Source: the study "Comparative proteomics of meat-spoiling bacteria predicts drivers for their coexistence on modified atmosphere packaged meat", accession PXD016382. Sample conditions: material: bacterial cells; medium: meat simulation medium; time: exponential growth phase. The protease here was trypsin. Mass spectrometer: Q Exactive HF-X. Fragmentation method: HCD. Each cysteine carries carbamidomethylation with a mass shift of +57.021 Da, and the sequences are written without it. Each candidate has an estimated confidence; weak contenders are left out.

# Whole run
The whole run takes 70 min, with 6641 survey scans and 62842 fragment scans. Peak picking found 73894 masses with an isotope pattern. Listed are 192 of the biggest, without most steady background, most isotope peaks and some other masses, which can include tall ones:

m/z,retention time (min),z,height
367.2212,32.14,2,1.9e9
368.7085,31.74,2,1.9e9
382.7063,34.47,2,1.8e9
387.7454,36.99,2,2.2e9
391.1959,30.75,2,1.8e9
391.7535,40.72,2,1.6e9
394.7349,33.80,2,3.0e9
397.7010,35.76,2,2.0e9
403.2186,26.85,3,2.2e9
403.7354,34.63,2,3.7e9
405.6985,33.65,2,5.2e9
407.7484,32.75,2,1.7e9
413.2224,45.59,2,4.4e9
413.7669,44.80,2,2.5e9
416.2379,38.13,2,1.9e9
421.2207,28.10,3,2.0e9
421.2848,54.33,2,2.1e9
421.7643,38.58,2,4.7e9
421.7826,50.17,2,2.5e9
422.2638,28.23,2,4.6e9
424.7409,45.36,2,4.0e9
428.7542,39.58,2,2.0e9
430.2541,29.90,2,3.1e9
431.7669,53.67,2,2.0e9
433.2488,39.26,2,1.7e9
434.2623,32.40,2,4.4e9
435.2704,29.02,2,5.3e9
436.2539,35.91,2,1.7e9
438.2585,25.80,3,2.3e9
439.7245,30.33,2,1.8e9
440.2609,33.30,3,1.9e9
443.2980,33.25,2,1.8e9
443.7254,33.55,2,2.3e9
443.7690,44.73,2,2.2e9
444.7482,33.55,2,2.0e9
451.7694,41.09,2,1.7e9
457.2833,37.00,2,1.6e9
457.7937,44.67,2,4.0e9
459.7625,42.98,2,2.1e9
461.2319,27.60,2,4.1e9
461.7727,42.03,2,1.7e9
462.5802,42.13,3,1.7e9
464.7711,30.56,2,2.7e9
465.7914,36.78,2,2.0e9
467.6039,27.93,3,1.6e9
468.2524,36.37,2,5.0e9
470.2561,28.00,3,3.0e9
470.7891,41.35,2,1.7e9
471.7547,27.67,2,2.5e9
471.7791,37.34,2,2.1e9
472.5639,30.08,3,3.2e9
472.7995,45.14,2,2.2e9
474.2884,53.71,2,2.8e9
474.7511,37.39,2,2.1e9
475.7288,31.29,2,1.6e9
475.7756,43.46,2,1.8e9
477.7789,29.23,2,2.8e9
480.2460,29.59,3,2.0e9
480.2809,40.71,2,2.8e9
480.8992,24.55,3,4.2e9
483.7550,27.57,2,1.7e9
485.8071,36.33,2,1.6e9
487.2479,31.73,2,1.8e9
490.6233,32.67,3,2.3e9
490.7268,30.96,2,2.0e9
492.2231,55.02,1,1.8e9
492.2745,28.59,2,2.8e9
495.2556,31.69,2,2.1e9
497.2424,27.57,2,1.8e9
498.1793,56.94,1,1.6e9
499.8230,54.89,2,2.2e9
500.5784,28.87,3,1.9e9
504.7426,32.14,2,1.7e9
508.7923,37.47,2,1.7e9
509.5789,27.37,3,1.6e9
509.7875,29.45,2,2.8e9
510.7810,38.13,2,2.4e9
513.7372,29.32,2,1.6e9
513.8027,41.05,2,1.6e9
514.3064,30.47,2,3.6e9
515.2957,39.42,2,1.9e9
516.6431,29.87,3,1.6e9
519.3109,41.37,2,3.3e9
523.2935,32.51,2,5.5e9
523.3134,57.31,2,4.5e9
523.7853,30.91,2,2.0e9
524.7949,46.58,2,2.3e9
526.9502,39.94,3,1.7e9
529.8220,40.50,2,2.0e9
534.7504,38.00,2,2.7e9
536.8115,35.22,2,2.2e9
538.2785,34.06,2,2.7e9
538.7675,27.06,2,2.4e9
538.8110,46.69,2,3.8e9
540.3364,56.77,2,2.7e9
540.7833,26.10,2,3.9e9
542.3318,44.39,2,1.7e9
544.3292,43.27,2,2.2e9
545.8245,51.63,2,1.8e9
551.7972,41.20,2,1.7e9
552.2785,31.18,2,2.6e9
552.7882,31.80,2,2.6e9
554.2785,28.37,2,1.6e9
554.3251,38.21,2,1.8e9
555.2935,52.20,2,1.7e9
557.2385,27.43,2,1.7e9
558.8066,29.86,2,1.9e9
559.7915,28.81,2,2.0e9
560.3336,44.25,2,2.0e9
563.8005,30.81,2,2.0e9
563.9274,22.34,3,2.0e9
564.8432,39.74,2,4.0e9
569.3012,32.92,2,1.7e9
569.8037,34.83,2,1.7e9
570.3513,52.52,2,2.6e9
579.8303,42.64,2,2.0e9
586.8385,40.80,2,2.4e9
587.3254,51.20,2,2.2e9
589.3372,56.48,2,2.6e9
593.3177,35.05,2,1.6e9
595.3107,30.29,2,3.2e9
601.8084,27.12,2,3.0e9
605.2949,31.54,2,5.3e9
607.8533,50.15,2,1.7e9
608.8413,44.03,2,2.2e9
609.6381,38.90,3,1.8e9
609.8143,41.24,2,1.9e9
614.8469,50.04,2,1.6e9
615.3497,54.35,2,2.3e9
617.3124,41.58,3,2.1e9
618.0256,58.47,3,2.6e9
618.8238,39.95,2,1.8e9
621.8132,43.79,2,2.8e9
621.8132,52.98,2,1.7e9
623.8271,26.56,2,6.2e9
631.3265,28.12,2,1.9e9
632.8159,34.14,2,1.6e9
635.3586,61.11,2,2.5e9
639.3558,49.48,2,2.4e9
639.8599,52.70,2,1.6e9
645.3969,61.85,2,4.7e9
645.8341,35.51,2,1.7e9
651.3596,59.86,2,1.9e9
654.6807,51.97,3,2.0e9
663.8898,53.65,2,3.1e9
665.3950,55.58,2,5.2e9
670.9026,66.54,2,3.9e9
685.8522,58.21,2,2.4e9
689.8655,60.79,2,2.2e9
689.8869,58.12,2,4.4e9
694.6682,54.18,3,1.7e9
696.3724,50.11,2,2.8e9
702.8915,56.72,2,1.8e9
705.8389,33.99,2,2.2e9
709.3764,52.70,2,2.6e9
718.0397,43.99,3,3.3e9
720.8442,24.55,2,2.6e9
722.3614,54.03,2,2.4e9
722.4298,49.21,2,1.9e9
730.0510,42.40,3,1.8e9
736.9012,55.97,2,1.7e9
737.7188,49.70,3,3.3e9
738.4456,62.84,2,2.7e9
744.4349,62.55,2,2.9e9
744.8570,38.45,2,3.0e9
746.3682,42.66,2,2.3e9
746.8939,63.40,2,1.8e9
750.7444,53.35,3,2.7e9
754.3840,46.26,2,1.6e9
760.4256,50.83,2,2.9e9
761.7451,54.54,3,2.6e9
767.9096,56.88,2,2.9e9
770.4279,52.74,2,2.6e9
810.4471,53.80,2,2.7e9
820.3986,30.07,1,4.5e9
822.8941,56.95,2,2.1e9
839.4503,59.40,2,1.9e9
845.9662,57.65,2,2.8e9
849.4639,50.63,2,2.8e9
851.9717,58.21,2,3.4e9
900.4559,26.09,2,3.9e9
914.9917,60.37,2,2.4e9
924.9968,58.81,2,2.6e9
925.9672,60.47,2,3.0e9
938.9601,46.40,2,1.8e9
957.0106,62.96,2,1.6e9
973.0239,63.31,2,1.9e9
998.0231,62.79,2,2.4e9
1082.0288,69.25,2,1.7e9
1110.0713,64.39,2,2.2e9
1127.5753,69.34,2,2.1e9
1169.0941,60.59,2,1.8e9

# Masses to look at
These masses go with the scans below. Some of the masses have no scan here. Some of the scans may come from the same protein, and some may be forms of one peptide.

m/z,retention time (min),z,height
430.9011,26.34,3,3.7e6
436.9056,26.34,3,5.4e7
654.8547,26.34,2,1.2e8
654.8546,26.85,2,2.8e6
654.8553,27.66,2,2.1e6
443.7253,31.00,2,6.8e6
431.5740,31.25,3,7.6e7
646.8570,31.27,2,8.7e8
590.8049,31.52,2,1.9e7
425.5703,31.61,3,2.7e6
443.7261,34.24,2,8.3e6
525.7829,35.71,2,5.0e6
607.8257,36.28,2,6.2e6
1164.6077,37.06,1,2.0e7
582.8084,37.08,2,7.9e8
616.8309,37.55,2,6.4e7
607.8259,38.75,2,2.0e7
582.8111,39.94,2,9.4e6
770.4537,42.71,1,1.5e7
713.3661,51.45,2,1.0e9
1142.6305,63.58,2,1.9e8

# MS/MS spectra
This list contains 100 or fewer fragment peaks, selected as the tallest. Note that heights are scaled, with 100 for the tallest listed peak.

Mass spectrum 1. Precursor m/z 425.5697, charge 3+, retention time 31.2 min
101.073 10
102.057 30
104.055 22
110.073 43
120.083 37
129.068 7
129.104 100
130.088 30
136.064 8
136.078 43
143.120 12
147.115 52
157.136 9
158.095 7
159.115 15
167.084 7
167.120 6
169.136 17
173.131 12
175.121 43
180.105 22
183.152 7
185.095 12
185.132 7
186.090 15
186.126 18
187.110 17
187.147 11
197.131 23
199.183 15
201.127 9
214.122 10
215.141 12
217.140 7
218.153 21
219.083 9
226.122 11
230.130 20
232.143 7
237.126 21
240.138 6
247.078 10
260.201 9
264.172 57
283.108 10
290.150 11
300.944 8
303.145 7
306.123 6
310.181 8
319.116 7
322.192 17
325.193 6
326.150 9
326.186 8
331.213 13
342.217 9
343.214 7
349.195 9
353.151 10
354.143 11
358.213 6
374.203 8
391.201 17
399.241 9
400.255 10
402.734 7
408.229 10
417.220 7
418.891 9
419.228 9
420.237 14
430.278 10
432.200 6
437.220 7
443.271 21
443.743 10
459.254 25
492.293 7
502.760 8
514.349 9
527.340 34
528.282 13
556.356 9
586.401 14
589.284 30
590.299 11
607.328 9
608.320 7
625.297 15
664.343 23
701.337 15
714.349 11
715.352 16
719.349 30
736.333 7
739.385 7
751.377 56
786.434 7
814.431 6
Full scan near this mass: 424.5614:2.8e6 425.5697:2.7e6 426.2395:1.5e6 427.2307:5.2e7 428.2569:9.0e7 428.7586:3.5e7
ID: KNVTIE[Dehydrated]TSAMAK
Match confidence: uncertain
Alternative assignments: KNVTIET[Dehydrated]SAMAK [outside chance]; KNVTIETS[Dehydrated]AMAK [outside chance]
Positional isomers that this scan does not fully resolve.
Fragment assignments (first sequence):
y1 +K	147.115
y2 +A	218.153
y3 +M	349.195
y4 +A	420.237
y6 +TS	608.320
y7 +E[Dehydrated]	719.349
b3 +KNV	342.217
b4 +T	443.271
b5 +I	556.356
y1-H2O	129.104
y1-NH3	130.088
y2-NH3	201.127
y6-H2O	590.299
y7-H2O	701.337
y8-H2O	814.431
b2-NH3	226.122
b3-NH3	325.193
b8-H2O++	419.228
immonium M	104.055

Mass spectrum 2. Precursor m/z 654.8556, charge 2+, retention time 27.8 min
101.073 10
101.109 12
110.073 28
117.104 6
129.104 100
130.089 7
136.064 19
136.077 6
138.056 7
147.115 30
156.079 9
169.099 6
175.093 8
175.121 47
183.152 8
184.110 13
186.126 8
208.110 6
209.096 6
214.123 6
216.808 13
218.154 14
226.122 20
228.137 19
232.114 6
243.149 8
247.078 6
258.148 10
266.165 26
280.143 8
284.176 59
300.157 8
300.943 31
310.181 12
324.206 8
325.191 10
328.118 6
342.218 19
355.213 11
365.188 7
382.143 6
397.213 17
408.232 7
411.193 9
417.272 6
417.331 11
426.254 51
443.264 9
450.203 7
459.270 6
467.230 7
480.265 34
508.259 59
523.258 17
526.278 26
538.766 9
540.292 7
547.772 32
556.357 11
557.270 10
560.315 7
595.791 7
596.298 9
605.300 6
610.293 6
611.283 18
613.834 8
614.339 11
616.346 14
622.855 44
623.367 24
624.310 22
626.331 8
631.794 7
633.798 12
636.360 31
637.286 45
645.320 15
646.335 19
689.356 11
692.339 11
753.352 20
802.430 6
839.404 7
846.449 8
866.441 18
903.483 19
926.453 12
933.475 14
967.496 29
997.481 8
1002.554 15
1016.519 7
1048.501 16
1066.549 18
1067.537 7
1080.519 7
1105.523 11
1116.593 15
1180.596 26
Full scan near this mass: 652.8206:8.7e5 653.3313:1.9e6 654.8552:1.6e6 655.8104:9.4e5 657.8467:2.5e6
ID: KNVTIETSAM[Oxidation]AK
Match confidence: secure
Alternative assignments: none found
Fragment assignments:
y1 +K	147.115
y2 +A	218.154
y3 +M[Oxidation]	365.188
y5 +SA	523.258
y6 +T	624.310
y7 +E	753.352
y8 +I	866.441
y9 +T	967.496
y10 +V	1066.549
y11 +N	1180.596
b2 +KN	243.149
b3 +V	342.218
b4 +T	443.264
b5 +I	556.357
y1-H2O	129.104
y1-NH3	130.089
y7-CH4SO	689.356
y9-CH4SO	903.483
y10-CH4SO	1002.554
b2-NH3	226.122
b3-H2O	324.206
b3-NH3	325.191
a1	101.109
precursor-CH4SO++	622.855
precursor-NH3++	646.335

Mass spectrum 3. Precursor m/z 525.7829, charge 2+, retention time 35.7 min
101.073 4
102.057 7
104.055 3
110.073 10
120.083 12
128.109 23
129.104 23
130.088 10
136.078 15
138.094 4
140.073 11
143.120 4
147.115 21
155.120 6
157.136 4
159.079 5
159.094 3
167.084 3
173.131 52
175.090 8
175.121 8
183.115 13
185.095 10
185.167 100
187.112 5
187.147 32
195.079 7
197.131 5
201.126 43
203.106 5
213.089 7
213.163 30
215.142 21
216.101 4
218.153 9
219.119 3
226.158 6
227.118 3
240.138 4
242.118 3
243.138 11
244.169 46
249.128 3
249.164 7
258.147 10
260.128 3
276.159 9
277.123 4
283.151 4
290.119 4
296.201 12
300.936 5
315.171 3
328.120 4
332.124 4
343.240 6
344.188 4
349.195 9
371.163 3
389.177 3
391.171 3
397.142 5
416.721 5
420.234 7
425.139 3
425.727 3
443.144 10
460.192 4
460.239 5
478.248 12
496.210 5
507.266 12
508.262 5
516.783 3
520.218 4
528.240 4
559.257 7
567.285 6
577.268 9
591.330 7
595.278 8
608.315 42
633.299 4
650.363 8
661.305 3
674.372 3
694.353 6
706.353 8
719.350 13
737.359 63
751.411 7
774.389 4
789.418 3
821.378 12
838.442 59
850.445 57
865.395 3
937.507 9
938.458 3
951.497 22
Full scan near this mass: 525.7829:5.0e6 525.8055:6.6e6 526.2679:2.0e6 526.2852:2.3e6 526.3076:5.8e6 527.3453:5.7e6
ID: VTIETSAMAK
Match confidence: secure
Alternative assignments: none found
Fragment assignments:
y1 +K	147.115
y2 +A	218.153
y3 +M	349.195
y4 +A	420.234
y5 +S	507.266
y6 +T	608.315
y7 +E	737.359
y8 +I	850.445
y8++	425.727
y9 +T	951.497
b2 +VT	201.126
y1-H2O	129.104
y1-NH3	130.088
y7-H2O	719.350
y8-H2O++	416.721
b2-H2O	183.115
b3-H2O	296.201
a2	173.131
precursor-H2O++	516.783
internal TSA-H2O	242.118
internal TSA	260.128
internal SAM	290.119
internal TIE	344.188
internal TSAM	391.171
immonium E	102.057
immonium M	104.055

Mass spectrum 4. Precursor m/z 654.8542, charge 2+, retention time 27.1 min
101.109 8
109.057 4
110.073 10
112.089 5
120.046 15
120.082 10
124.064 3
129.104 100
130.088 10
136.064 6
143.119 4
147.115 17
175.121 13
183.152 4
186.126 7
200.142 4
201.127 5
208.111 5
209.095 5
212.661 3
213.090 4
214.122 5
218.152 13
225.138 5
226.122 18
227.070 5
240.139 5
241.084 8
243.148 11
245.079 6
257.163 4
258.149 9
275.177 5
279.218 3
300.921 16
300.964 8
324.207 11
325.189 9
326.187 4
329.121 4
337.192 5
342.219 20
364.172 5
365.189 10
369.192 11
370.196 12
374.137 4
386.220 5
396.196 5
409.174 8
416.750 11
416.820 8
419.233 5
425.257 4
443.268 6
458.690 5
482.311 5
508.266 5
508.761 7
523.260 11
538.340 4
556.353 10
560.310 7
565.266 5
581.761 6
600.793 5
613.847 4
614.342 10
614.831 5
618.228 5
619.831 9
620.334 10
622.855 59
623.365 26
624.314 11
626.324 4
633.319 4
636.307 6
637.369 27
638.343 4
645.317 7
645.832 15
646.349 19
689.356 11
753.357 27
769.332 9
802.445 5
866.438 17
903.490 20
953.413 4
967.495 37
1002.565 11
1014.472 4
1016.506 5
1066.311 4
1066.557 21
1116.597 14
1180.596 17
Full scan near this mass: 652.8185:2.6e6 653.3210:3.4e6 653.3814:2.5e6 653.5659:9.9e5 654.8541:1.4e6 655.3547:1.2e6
Same precursor as scan 2. Recurring here: that scan's y3, y5, y6, y7, y8, y9, y10 and y11.
ID: KNVTIETSAM[Oxidation]AK
Match confidence: secure
Alternative assignments: none found
Fragment assignments:
y1 +K	147.115
y2 +A	218.152
y3 +M[Oxidation]	365.189
y5 +SA	523.260
y6 +T	624.314
y7 +E	753.357
y8 +I	866.438
y9 +T	967.495
y10 +V	1066.557
y11 +N	1180.596
b2 +KN	243.148
b3 +V	342.219
b4 +T	443.268
b5 +I	556.353
y1-H2O	129.104
y1-NH3	130.088
y2-H2O	200.142
y2-NH3	201.127
y6-CH4SO	560.310
y7-CH4SO	689.356
y8-CH4SO	802.445
y9-CH4SO	903.490
y10-CH4SO	1002.565
b2-H2O	225.138
b2-NH3	226.122
b3-H2O	324.207
b3-NH3	325.189
b4-H2O	425.257
b5-H2O	538.340
a1	101.109
precursor-CH4SO++	622.855
precursor-NH3++	646.349

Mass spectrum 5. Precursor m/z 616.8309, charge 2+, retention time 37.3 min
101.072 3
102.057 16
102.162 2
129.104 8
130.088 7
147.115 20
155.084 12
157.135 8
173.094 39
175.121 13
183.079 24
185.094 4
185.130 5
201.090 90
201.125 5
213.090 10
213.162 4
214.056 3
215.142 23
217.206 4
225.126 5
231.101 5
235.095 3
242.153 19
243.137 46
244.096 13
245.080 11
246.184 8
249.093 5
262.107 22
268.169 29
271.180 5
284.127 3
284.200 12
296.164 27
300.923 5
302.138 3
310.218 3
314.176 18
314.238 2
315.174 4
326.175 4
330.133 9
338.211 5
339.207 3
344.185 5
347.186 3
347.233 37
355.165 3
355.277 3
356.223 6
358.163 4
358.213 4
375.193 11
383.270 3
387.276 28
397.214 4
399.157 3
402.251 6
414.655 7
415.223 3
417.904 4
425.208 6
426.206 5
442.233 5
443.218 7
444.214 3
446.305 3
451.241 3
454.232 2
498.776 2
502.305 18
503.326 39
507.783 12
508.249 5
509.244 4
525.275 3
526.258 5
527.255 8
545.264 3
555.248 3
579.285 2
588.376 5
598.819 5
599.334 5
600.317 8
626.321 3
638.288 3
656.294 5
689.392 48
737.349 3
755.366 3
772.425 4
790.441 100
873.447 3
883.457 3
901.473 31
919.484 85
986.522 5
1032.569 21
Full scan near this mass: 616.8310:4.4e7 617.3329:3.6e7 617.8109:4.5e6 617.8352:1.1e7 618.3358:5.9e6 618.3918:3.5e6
ID: EAIETADGVTVK
Match confidence: secure
Alternative assignments: none found
Fragment assignments:
y1 +K	147.115
y2 +V	246.184
y3 +T	347.233
y4 +V	446.305
y5 +G	503.326
y7 +AD	689.392
y8 +T	790.441
y9 +E	919.484
y10 +I	1032.569
b2 +EA	201.090
b3 +I	314.176
b4 +E	443.218
y1-H2O	129.104
y1-NH3	130.088
y8-H2O	772.425
y9-H2O	901.473
y9-H2O++	451.241
y10-H2O++	507.783
b2-H2O	183.079
b3-H2O	296.164
b4-H2O	425.208
b5-H2O	526.258
a1	102.057
a2	173.094
a4	415.223
internal AI-CO	157.135
internal AI	185.130
internal VT	201.125
internal ET-H2O	213.090
internal IE-CO	215.142
internal IE-H2O	225.126
internal ET	231.101
internal IE	243.137
internal ADG	244.096
internal ETA-H2O	284.127
internal ETA	302.138
internal IET-H2O	326.175
internal IET	344.185

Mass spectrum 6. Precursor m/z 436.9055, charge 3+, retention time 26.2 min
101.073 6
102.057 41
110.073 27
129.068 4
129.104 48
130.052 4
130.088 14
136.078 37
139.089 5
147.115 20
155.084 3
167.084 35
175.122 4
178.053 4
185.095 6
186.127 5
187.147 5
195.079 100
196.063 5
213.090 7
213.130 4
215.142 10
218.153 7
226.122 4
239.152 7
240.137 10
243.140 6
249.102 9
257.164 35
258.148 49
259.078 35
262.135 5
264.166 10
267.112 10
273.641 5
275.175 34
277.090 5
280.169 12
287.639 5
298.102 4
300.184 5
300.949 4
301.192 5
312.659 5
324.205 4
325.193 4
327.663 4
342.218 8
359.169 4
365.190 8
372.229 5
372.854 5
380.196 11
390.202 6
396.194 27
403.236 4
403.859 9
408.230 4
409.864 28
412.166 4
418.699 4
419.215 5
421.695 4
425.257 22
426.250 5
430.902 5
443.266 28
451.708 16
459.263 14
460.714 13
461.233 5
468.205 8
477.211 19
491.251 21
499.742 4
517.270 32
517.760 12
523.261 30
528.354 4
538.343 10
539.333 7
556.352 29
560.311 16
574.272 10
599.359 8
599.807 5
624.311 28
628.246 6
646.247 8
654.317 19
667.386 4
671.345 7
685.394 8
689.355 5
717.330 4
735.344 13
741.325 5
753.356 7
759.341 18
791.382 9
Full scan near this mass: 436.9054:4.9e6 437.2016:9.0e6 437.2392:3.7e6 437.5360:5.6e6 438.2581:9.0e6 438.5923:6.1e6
The same neutral mass as scan 4, at another charge. The peaks in common include that scan's b4, b5, y1, y2, y3, y5, y6 and y7.
ID: KNVTIETSAM[Oxidation]AK
Match confidence: secure
Alternative assignments: none found
Fragment assignments:
y1 +K	147.115
y2 +A	218.153
y3 +M[Oxidation]	365.190
y5 +SA	523.261
y5++	262.135
y6 +T	624.311
y6++	312.659
y7 +E	753.356
b3 +KNV	342.218
b4 +T	443.266
b5 +I	556.352
b6 +E	685.394
y1-H2O	129.104
y1-NH3	130.088
y3-CH4SO	301.192
y4-CH4SO	372.229
y5-CH4SO	459.263
y6-CH4SO	560.311
y7-CH4SO	689.355
y7-H2O	735.344
b2-NH3	226.122
b3-H2O	324.205
b3-NH3	325.193
b4-H2O	425.257
b4-H2O++	213.130
b5-H2O	538.343
b6-H2O	667.386
a5	528.354
precursor-H2O+++	430.902
immonium E	102.057
Probably mixed in: EM[Oxidation]IEHYTDQK [z=3] - y2 275.175, b2 277.090, y3 390.202, y4 491.251, y5 654.317, y6 791.382

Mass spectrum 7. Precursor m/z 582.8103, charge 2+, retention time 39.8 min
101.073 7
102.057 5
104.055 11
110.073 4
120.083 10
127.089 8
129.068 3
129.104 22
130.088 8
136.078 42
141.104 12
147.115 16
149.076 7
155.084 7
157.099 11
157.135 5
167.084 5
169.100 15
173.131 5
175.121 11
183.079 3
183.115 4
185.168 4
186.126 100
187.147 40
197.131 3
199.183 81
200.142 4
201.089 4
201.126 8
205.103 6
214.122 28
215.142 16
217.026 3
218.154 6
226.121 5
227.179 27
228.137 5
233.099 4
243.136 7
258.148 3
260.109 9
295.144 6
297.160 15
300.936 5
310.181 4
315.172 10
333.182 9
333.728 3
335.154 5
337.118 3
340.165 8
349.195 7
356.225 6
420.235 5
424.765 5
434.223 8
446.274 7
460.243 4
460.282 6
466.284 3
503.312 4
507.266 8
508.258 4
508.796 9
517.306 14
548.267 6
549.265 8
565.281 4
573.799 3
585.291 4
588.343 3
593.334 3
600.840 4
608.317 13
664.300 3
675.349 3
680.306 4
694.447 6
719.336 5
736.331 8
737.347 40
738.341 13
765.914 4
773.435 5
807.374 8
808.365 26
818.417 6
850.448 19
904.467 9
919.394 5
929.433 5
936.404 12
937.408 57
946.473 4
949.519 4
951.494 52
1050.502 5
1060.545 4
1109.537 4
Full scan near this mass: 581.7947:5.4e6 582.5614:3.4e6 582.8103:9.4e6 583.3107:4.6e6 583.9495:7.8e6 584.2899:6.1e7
Compared with scan 3, this peptide measures about 114.05 Da heavier. Recurring here: that scan's y1, y2, y3, y4, y5, y6, y8 and y9.
ID: NVTIETSAMAK
Match confidence: secure
Alternative assignments: none found
Fragment assignments:
y1 +K	147.115
y2 +A	218.154
y3 +M	349.195
y4 +A	420.235
y5 +S	507.266
y6 +T	608.317
y8 +IE	850.448
y9 +T	951.494
b2 +NV	214.122
b3 +T	315.172
y1-H2O	129.104
y1-NH3	130.088
y2-H2O	200.142
y2-NH3	201.126
b3-H2O	297.160
a2	186.126
precursor-H2O++	573.799
immonium E	102.057
immonium M	104.055
Probably mixed in: LIEAGMNVCR [z=2] - y1 175.121, b2 227.179, y2 335.154, b3 356.225, y3 434.223, y4 548.267, y6 736.331, y7 807.374

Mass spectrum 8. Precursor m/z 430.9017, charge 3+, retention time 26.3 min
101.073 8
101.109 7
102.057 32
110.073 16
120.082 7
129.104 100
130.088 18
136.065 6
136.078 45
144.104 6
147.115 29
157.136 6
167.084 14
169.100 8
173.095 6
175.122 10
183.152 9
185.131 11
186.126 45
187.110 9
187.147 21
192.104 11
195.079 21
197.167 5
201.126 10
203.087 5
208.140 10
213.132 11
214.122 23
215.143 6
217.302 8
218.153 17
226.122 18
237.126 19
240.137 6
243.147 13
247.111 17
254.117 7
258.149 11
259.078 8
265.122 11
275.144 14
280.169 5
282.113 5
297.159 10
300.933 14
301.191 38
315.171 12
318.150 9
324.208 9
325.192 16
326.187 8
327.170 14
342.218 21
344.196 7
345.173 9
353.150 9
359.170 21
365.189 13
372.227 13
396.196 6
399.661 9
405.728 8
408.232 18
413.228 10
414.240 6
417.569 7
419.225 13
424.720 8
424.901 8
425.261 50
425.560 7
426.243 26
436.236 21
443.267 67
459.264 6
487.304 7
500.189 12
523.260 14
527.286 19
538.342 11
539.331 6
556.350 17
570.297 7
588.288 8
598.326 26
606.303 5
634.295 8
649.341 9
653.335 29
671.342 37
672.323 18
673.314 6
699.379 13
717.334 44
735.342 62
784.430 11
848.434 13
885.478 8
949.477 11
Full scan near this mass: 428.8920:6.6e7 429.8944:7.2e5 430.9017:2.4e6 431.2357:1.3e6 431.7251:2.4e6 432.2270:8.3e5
Relative to scan 4, this peptide measures about 18.01 Da lighter. Shared peaks include that scan's b2, b3, b4, b5, y1, y2, y3 and y5. Moved by the same mass: that scan's y6 to 606.303, y7 to 735.342, y8 to 848.434, y9 to 949.477.
ID: KNVTIET[Dehydrated]SAM[Oxidation]AK
Match confidence: probable
Alternative assignments: none found
Fragment assignments:
y1 +K	147.115
y2 +A	218.153
y3 +M[Oxidation]	365.189
y4 +A	436.236
y5 +S	523.260
y6 +T[Dehydrated]	606.303
y7 +E	735.342
y8 +I	848.434
y8++	424.720
y9 +T	949.477
b2 +KN	243.147
b3 +V	342.218
b4 +T	443.267
b5 +I	556.350
y1-H2O	129.104
y1-NH3	130.088
y2-NH3	201.126
y3-CH4SO	301.191
y4-CH4SO	372.227
y5-CH4SO	459.264
y6-H2O	588.288
y7-CH4SO	671.342
y7-H2O	717.334
y7-H2O++	359.170
y8-CH4SO	784.430
y9-CH4SO	885.478
b2-NH3	226.122
b3-H2O	324.208
b3-NH3	325.192
b4-H2O	425.261
b4-NH3	426.243
b4-H2O++	213.132
b5-H2O	538.342
b5-NH3	539.331
b8-H2O++	419.225
a1	101.109
precursor-H2O+++	424.901
internal NVT-H2O	297.159
internal NVT	315.171
immonium E	102.057

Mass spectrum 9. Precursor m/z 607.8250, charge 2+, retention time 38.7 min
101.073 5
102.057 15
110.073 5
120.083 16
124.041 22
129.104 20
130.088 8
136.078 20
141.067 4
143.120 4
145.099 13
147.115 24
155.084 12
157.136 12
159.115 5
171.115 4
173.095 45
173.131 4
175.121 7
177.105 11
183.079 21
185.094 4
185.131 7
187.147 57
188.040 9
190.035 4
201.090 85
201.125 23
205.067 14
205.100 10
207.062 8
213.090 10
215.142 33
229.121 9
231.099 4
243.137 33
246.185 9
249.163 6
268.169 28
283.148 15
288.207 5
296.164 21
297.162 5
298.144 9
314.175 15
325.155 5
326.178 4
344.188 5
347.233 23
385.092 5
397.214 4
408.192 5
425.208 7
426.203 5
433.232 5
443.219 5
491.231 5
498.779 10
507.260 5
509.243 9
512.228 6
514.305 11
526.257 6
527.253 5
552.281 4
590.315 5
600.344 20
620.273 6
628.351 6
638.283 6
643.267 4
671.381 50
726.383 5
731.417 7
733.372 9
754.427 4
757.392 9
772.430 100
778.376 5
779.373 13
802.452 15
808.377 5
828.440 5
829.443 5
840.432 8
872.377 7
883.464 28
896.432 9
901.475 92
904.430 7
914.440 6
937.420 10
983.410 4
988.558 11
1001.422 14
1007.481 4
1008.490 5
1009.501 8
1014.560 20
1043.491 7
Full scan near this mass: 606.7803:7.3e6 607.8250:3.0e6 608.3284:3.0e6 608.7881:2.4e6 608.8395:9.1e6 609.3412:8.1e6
Compared with scan 5, the neutral mass is about 18.01 Da lighter. Recurring here: scan 5's b2, b3, b4, y1, y2 and y3. Moved by the same mass: scan 5's y7 to 671.381, y8 to 772.430, y9 to 901.475, y10 to 1014.560.
ID: EAIETAD[Dehydrated]GVTVK
Match confidence: probable
Alternative assignments: none found
Fragment assignments:
y1 +K	147.115
y2 +V	246.185
y3 +T	347.233
y6 +D[Dehydrated]GV	600.344
y7 +A	671.381
y8 +T	772.430
y9 +E	901.475
y10 +I	1014.560
b2 +EA	201.090
b3 +I	314.175
b4 +E	443.219
y1-H2O	129.104
y1-NH3	130.088
y8-H2O	754.427
y9-H2O	883.464
y10-H2O++	498.779
b2-H2O	183.079
b3-H2O	296.164
b4-H2O	425.208
b5-H2O	526.257
a1	102.057
a2	173.095
internal AI-CO	157.136
internal VT-CO	173.131
internal AI	185.131
internal VT	201.125
internal ET-H2O	213.090
internal IE-CO	215.142
internal ET	231.099
internal IE	243.137
internal AD[Dehydrated]GV	325.155
internal IET-H2O	326.178
internal IET	344.188

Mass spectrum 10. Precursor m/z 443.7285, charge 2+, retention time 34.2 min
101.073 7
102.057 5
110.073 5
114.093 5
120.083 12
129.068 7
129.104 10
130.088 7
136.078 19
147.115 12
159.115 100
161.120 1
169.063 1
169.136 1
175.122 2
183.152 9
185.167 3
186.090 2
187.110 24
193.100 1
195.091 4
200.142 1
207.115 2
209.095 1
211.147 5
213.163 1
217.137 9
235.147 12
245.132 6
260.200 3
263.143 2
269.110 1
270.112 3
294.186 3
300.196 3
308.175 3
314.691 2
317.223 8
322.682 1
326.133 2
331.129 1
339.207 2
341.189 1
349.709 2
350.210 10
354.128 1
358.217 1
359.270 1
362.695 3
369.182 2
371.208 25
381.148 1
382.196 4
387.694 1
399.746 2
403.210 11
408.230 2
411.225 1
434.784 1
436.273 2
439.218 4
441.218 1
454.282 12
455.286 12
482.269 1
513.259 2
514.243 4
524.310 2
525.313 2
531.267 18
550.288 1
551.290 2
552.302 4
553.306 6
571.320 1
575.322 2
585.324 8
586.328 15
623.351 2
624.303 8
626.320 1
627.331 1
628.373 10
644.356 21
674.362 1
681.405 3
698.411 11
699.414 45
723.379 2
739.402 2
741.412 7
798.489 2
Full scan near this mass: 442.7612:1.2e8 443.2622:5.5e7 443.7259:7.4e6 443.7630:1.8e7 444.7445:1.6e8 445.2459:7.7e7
ID: YVTDNFK
Match confidence: probable
Alternative assignments: none found
Fragment assignments:
y1 +K	147.115
y2 +F	294.186
y3 +N	408.230
y5 +TD	624.303
y6 +V	723.379
b2 +YV	263.143
y1-H2O	129.104
y1-NH3	130.088
b2-H2O	245.132
a2	235.147
immonium F	120.083
immonium Y	136.078

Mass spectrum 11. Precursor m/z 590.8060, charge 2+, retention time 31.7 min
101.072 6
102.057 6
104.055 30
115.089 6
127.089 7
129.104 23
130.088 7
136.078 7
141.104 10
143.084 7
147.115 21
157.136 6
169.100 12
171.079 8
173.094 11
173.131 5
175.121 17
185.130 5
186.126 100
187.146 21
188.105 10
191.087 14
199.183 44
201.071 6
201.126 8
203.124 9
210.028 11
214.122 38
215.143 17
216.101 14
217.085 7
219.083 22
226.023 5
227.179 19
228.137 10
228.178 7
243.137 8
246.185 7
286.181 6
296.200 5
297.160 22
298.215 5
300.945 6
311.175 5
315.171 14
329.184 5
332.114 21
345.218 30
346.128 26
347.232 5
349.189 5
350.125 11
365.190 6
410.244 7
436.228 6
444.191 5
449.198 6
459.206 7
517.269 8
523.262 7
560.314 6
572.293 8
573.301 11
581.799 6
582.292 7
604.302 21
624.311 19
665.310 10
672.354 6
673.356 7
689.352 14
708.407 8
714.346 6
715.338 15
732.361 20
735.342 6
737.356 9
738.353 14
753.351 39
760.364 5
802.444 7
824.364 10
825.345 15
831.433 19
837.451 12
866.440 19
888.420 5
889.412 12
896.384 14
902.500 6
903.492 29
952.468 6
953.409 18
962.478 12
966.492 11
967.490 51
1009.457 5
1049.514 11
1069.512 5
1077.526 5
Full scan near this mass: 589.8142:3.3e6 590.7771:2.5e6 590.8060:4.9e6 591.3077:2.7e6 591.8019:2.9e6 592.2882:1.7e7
Relative to scan 7, the neutral mass is about 15.99 Da heavier. The peaks in common include that scan's b2, b3 and y1. Moved by the same mass: that scan's y3 to 365.190, y4 to 436.228, y5 to 523.262, y6 to 624.311, y8 to 866.440.
ID: NVTIETSAM[Oxidation]AK
Match confidence: secure
Alternative assignments: none found
Fragment assignments:
y1 +K	147.115
y3 +M[Oxidation]A	365.190
y4 +A	436.228
y5 +S	523.262
y6 +T	624.311
y7 +E	753.351
y8 +I	866.440
y9 +T	967.490
b2 +NV	214.122
b3 +T	315.171
y1-H2O	129.104
y1-NH3	130.088
y2-NH3	201.126
y6-CH4SO	560.314
y7-CH4SO	689.352
y7-H2O	735.342
y8-CH4SO	802.444
y9-CH4SO	903.492
b3-H2O	297.160
b4-H2O	410.244
a2	186.126
precursor-H2O++	581.799
precursor-NH3++	582.292
immonium E	102.057
immonium M	104.055
Probably mixed in: TALACSVCGSR [z=2] - b2 173.094, y1 175.121, b3 286.181, y6 665.310, y7 825.345, y8 896.384

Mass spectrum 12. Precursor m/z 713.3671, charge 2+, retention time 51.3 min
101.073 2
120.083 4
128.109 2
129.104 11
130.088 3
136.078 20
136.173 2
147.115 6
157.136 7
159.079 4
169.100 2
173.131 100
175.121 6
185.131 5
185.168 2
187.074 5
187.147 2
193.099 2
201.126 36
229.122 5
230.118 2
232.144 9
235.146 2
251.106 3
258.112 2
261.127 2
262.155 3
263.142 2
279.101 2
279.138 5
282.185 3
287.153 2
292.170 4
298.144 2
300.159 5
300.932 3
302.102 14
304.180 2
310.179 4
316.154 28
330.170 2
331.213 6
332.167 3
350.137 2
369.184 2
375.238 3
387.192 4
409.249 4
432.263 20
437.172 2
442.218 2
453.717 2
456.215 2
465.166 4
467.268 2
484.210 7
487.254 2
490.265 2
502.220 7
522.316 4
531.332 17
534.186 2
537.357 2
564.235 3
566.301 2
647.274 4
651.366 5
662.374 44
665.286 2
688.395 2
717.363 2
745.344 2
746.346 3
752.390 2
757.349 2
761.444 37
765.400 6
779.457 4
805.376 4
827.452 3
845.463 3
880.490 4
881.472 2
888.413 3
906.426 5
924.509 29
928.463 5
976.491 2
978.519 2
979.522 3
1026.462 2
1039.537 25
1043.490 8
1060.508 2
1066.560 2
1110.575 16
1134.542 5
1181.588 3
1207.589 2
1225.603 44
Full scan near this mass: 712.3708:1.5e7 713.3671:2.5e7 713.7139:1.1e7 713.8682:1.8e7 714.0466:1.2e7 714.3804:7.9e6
ID: SIDADYVMVTVGR
Match confidence: secure
Alternative assignments: none found
Fragment assignments:
y1 +R	175.121
y2 +G	232.144
y3 +V	331.213
y4 +T	432.263
y5 +V	531.332
y6 +M	662.374
y7 +V	761.444
y8 +Y	924.509
y9 +D	1039.537
y10 +A	1110.575
y11 +D	1225.603
b2 +SI	201.126
b3 +D	316.154
b4 +A	387.192
b5 +D	502.220
b6 +Y	665.286
y11-H2O	1207.589
b3-H2O	298.144
b4-H2O	369.184
b5-H2O	484.210
b6-H2O	647.274
b7-H2O	746.346
a2	173.131
internal DA-CO	159.079
internal DA	187.074
internal ID	229.122
internal YV-CO	235.146
internal DY-CO	251.106
internal YV	263.142
internal DY	279.101
internal IDA	300.159
internal DAD	302.102
internal MVT	332.167
internal ADY	350.137
internal DADY	465.166
immonium Y	136.078
Probably mixed in: KYPALNASIDDATQEIVYK [z=3] - y1 147.115, b2 292.170, y2 310.179, y3 409.249, b8 845.463, y7 880.490, y9 1066.560, y10 1181.588

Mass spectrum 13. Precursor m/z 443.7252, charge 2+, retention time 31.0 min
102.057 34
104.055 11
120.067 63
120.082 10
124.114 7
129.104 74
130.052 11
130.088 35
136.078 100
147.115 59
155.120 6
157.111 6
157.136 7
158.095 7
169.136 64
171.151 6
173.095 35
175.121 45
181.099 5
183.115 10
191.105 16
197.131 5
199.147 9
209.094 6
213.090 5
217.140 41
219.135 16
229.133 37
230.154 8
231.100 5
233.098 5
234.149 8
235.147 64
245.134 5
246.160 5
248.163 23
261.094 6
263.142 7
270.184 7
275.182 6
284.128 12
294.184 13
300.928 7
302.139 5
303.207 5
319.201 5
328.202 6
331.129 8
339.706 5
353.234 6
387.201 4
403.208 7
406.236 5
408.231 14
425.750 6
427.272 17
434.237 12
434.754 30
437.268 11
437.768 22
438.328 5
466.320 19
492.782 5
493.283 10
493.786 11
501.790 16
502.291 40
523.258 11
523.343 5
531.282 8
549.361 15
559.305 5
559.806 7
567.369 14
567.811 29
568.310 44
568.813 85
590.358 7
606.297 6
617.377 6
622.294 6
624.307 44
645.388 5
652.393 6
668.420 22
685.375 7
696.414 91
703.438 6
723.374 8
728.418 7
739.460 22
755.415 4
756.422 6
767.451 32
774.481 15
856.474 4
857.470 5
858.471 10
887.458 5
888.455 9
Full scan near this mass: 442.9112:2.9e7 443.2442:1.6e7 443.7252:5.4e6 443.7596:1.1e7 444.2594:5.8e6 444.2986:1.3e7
The same precursor as scan 10, but 3 min earlier. Recurring here: scan 10's b2, y1, y2, y3, y5 and y6.
ID: YVTDNFK
Match confidence: secure
Alternative assignments: none found
Fragment assignments:
y1 +K	147.115
y2 +F	294.184
y3 +N	408.231
y4 +D	523.258
y5 +T	624.307
y6 +V	723.374
b2 +YV	263.142
y1-H2O	129.104
y1-NH3	130.088
y5-H2O	606.297
b2-H2O	245.134
a2	235.147
internal TDN	331.129
immonium F	120.082
immonium Y	136.078

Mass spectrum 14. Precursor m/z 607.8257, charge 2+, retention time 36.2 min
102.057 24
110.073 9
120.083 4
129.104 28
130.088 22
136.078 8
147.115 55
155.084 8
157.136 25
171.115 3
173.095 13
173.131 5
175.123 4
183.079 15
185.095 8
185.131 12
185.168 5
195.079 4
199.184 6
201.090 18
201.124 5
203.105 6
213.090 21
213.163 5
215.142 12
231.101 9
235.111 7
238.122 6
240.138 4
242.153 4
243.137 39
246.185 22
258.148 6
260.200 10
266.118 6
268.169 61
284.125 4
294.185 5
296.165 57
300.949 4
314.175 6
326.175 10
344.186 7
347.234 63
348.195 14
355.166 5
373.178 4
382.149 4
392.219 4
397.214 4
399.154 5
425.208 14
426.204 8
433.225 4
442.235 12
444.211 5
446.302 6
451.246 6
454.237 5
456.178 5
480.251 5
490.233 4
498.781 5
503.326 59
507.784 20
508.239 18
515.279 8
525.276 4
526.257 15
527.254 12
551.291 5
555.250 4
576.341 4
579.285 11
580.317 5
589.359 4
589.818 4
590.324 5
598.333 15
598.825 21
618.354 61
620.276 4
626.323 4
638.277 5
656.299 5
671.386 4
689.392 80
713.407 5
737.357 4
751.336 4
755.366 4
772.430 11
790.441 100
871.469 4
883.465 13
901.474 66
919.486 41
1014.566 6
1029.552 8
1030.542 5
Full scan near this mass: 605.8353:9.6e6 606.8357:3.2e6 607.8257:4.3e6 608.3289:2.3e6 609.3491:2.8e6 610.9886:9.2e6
Same precursor as scan 9, but 2 min earlier. A modification may sit on another residue here, which would move the fragments between the two sites. The peaks in common include that scan's b2, b3, y1, y2, y3, y9 and y10.
ID: EAIE[Dehydrated]TADGVTVK
Match confidence: probable
Alternative assignments: none found
Fragment assignments:
y1 +K	147.115
y2 +V	246.185
y3 +T	347.234
y4 +V	446.302
y5 +G	503.326
y6 +D	618.354
y7 +A	689.392
y8 +T	790.441
y9 +E[Dehydrated]	901.474
y10 +I	1014.566
y10++	507.784
b2 +EA	201.090
b3 +I	314.175
b4 +E[Dehydrated]	425.208
b5 +T	526.257
y1-H2O	129.104
y1-NH3	130.088
y7-H2O	671.386
y8-H2O	772.430
y9-H2O	883.465
y9-H2O++	442.235
y10-H2O++	498.781
b2-H2O	183.079
b3-H2O	296.165
b6-H2O	579.285
b8-H2O	751.336
a1	102.057
a2	173.095
a4	397.214
precursor-H2O++	598.825
internal AI-CO	157.136
internal VT-CO	173.131
internal E[Dehydrated]T-CO	185.095
internal AI	185.131
internal E[Dehydrated]T-H2O	195.079
internal VT	201.124
internal E[Dehydrated]T	213.090
internal GVT-H2O	240.138
internal GVT	258.148
internal E[Dehydrated]TA-H2O	266.118
internal E[Dehydrated]TA	284.125
internal IE[Dehydrated]T	326.175
internal DGVT	373.178
internal E[Dehydrated]TAD	399.154

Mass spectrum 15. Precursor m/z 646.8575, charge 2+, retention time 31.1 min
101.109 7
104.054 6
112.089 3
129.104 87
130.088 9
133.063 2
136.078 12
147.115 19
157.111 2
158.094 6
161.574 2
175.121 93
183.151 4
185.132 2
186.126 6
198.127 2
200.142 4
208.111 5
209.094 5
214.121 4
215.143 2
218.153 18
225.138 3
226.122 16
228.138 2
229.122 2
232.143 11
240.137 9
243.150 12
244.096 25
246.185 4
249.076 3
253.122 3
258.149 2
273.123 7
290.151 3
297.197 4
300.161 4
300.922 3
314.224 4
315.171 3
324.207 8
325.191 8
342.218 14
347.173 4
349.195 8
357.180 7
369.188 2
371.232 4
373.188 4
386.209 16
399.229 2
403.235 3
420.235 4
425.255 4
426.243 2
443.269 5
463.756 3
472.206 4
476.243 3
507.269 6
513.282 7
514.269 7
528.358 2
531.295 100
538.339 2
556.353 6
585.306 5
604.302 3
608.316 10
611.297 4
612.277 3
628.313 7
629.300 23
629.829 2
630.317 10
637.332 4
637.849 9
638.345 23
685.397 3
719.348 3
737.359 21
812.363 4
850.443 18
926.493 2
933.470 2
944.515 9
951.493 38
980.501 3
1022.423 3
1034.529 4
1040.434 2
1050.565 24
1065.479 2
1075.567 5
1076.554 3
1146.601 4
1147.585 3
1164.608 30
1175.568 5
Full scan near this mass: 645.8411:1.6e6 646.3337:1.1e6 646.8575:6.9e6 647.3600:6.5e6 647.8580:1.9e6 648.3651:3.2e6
Compared with scan 4, this peptide measures about 15.99 Da lighter. The peaks in common include that scan's b2, b3, b4, b5, y1 and y2. Shifted by that mass: scan 4's y3 to 349.195, y5 to 507.269, y6 to 608.316, y7 to 737.359, y8 to 850.443.
ID: KNVTIETSAMAK
Match confidence: secure
Alternative assignments: none found
Fragment assignments:
y1 +K	147.115
y2 +A	218.153
y3 +M	349.195
y4 +A	420.235
y5 +S	507.269
y6 +T	608.316
y7 +E	737.359
y7++	369.188
y8 +I	850.443
y9 +T	951.493
y10 +V	1050.565
y11 +N	1164.608
b2 +KN	243.150
b3 +V	342.218
b4 +T	443.269
b5 +I	556.353
b6 +E	685.397
b9 +TSA	944.515
b10 +M	1075.567
b11 +A	1146.601
y1-H2O	129.104
y1-NH3	130.088
y2-H2O	200.142
y7-H2O	719.348
y11-NH3	1147.585
b2-H2O	225.138
b2-NH3	226.122
b3-H2O	324.207
b3-NH3	325.191
b4-H2O	425.255
b4-NH3	426.243
b5-H2O	538.339
b9-H2O++	463.756
a1	101.109
a3	314.224
a5	528.358
precursor-H2O++	637.849
precursor-NH3++	638.345
internal NVT	315.171
immonium M	104.054

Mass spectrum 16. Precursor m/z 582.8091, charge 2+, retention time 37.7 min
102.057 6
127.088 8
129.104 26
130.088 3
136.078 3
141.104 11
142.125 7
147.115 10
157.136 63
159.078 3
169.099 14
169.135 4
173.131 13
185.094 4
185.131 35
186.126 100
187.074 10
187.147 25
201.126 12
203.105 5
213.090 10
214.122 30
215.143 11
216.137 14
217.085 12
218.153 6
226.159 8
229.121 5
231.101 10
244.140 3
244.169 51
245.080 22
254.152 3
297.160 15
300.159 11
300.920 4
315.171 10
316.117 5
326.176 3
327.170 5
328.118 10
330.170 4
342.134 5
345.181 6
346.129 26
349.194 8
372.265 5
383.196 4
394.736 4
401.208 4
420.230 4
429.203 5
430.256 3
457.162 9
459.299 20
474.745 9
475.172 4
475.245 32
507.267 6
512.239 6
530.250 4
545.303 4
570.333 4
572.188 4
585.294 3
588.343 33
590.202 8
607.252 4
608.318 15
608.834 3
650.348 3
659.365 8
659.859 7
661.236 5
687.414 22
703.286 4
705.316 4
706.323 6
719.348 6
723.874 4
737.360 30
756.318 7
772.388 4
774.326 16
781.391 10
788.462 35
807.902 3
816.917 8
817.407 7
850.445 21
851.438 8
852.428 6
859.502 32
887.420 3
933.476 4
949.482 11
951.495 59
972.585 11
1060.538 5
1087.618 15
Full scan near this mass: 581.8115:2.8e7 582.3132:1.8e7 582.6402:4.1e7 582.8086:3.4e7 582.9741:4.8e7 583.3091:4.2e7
Same precursor as scan 7, but 2 min earlier. The peaks in common include scan 7's y1, y2, y3, y4, y5, y6, y8 and y9.
ID: NVTIETSAMAK
Match confidence: secure
Alternative assignments: none found
Fragment assignments:
y1 +K	147.115
y2 +A	218.153
y3 +M	349.194
y4 +A	420.230
y5 +S	507.267
y6 +T	608.318
y7 +E	737.360
y8 +I	850.445
y9 +T	951.495
b2 +NV	214.122
b3 +T	315.171
y1-H2O	129.104
y1-NH3	130.088
y2-NH3	201.126
y7-H2O	719.348
y9-H2O	933.476
b3-H2O	297.160
a2	186.126
immonium E	102.057
Probably mixed in: LADETEDLATVESKPK [z=3] - b2 185.131, y2 244.169, b3 300.159, y3 372.265, b4 429.203, y4 459.299, b5 530.250, y5 588.343, y6 687.414, b7 774.326, y7 788.462, y8 859.502, y9 972.585, y10 1087.618

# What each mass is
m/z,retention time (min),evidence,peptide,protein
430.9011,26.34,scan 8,KNVTIET[Dehydrated]SAM[Oxidation]AK,lpdA
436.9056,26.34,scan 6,KNVTIETSAM[Oxidation]AK,lpdA
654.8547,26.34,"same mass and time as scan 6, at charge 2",KNVTIETSAM[Oxidation]AK,lpdA
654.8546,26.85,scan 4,KNVTIETSAM[Oxidation]AK,lpdA
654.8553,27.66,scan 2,KNVTIETSAM[Oxidation]AK,lpdA
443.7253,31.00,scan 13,YVTDNFK,lpdA
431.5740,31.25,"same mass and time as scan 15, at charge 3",KNVTIETSAMAK,lpdA
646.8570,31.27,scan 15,KNVTIETSAMAK,lpdA
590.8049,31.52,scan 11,NVTIETSAM[Oxidation]AK,lpdA
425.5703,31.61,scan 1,KNVTIE[Dehydrated]TSAMAK (site uncertain),lpdA
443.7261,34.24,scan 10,YVTDNFK,lpdA
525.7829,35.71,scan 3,VTIETSAMAK,lpdA
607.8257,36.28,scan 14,EAIE[Dehydrated]TADGVTVK,lpdA
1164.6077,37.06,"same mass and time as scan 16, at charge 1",NVTIETSAMAK,lpdA
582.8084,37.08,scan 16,NVTIETSAMAK,lpdA
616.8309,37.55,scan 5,EAIETADGVTVK,lpdA
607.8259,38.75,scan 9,EAIETAD[Dehydrated]GVTVK,lpdA
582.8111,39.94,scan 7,NVTIETSAMAK,lpdA
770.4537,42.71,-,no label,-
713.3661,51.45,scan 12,SIDADYVMVTVGR,lpdA
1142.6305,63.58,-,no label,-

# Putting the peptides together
- Scans 1, 2, 3, 4, 5, 6, 7, 8, 9, 10, 11, 12, 13, 14, 15 and 16: 6 peptides of Dihydrolipoyl dehydrogenase (lpdA, A0AAW9K3A7). These scans cover residues 223-229, 231-254 and 263-275 of its 468 residues.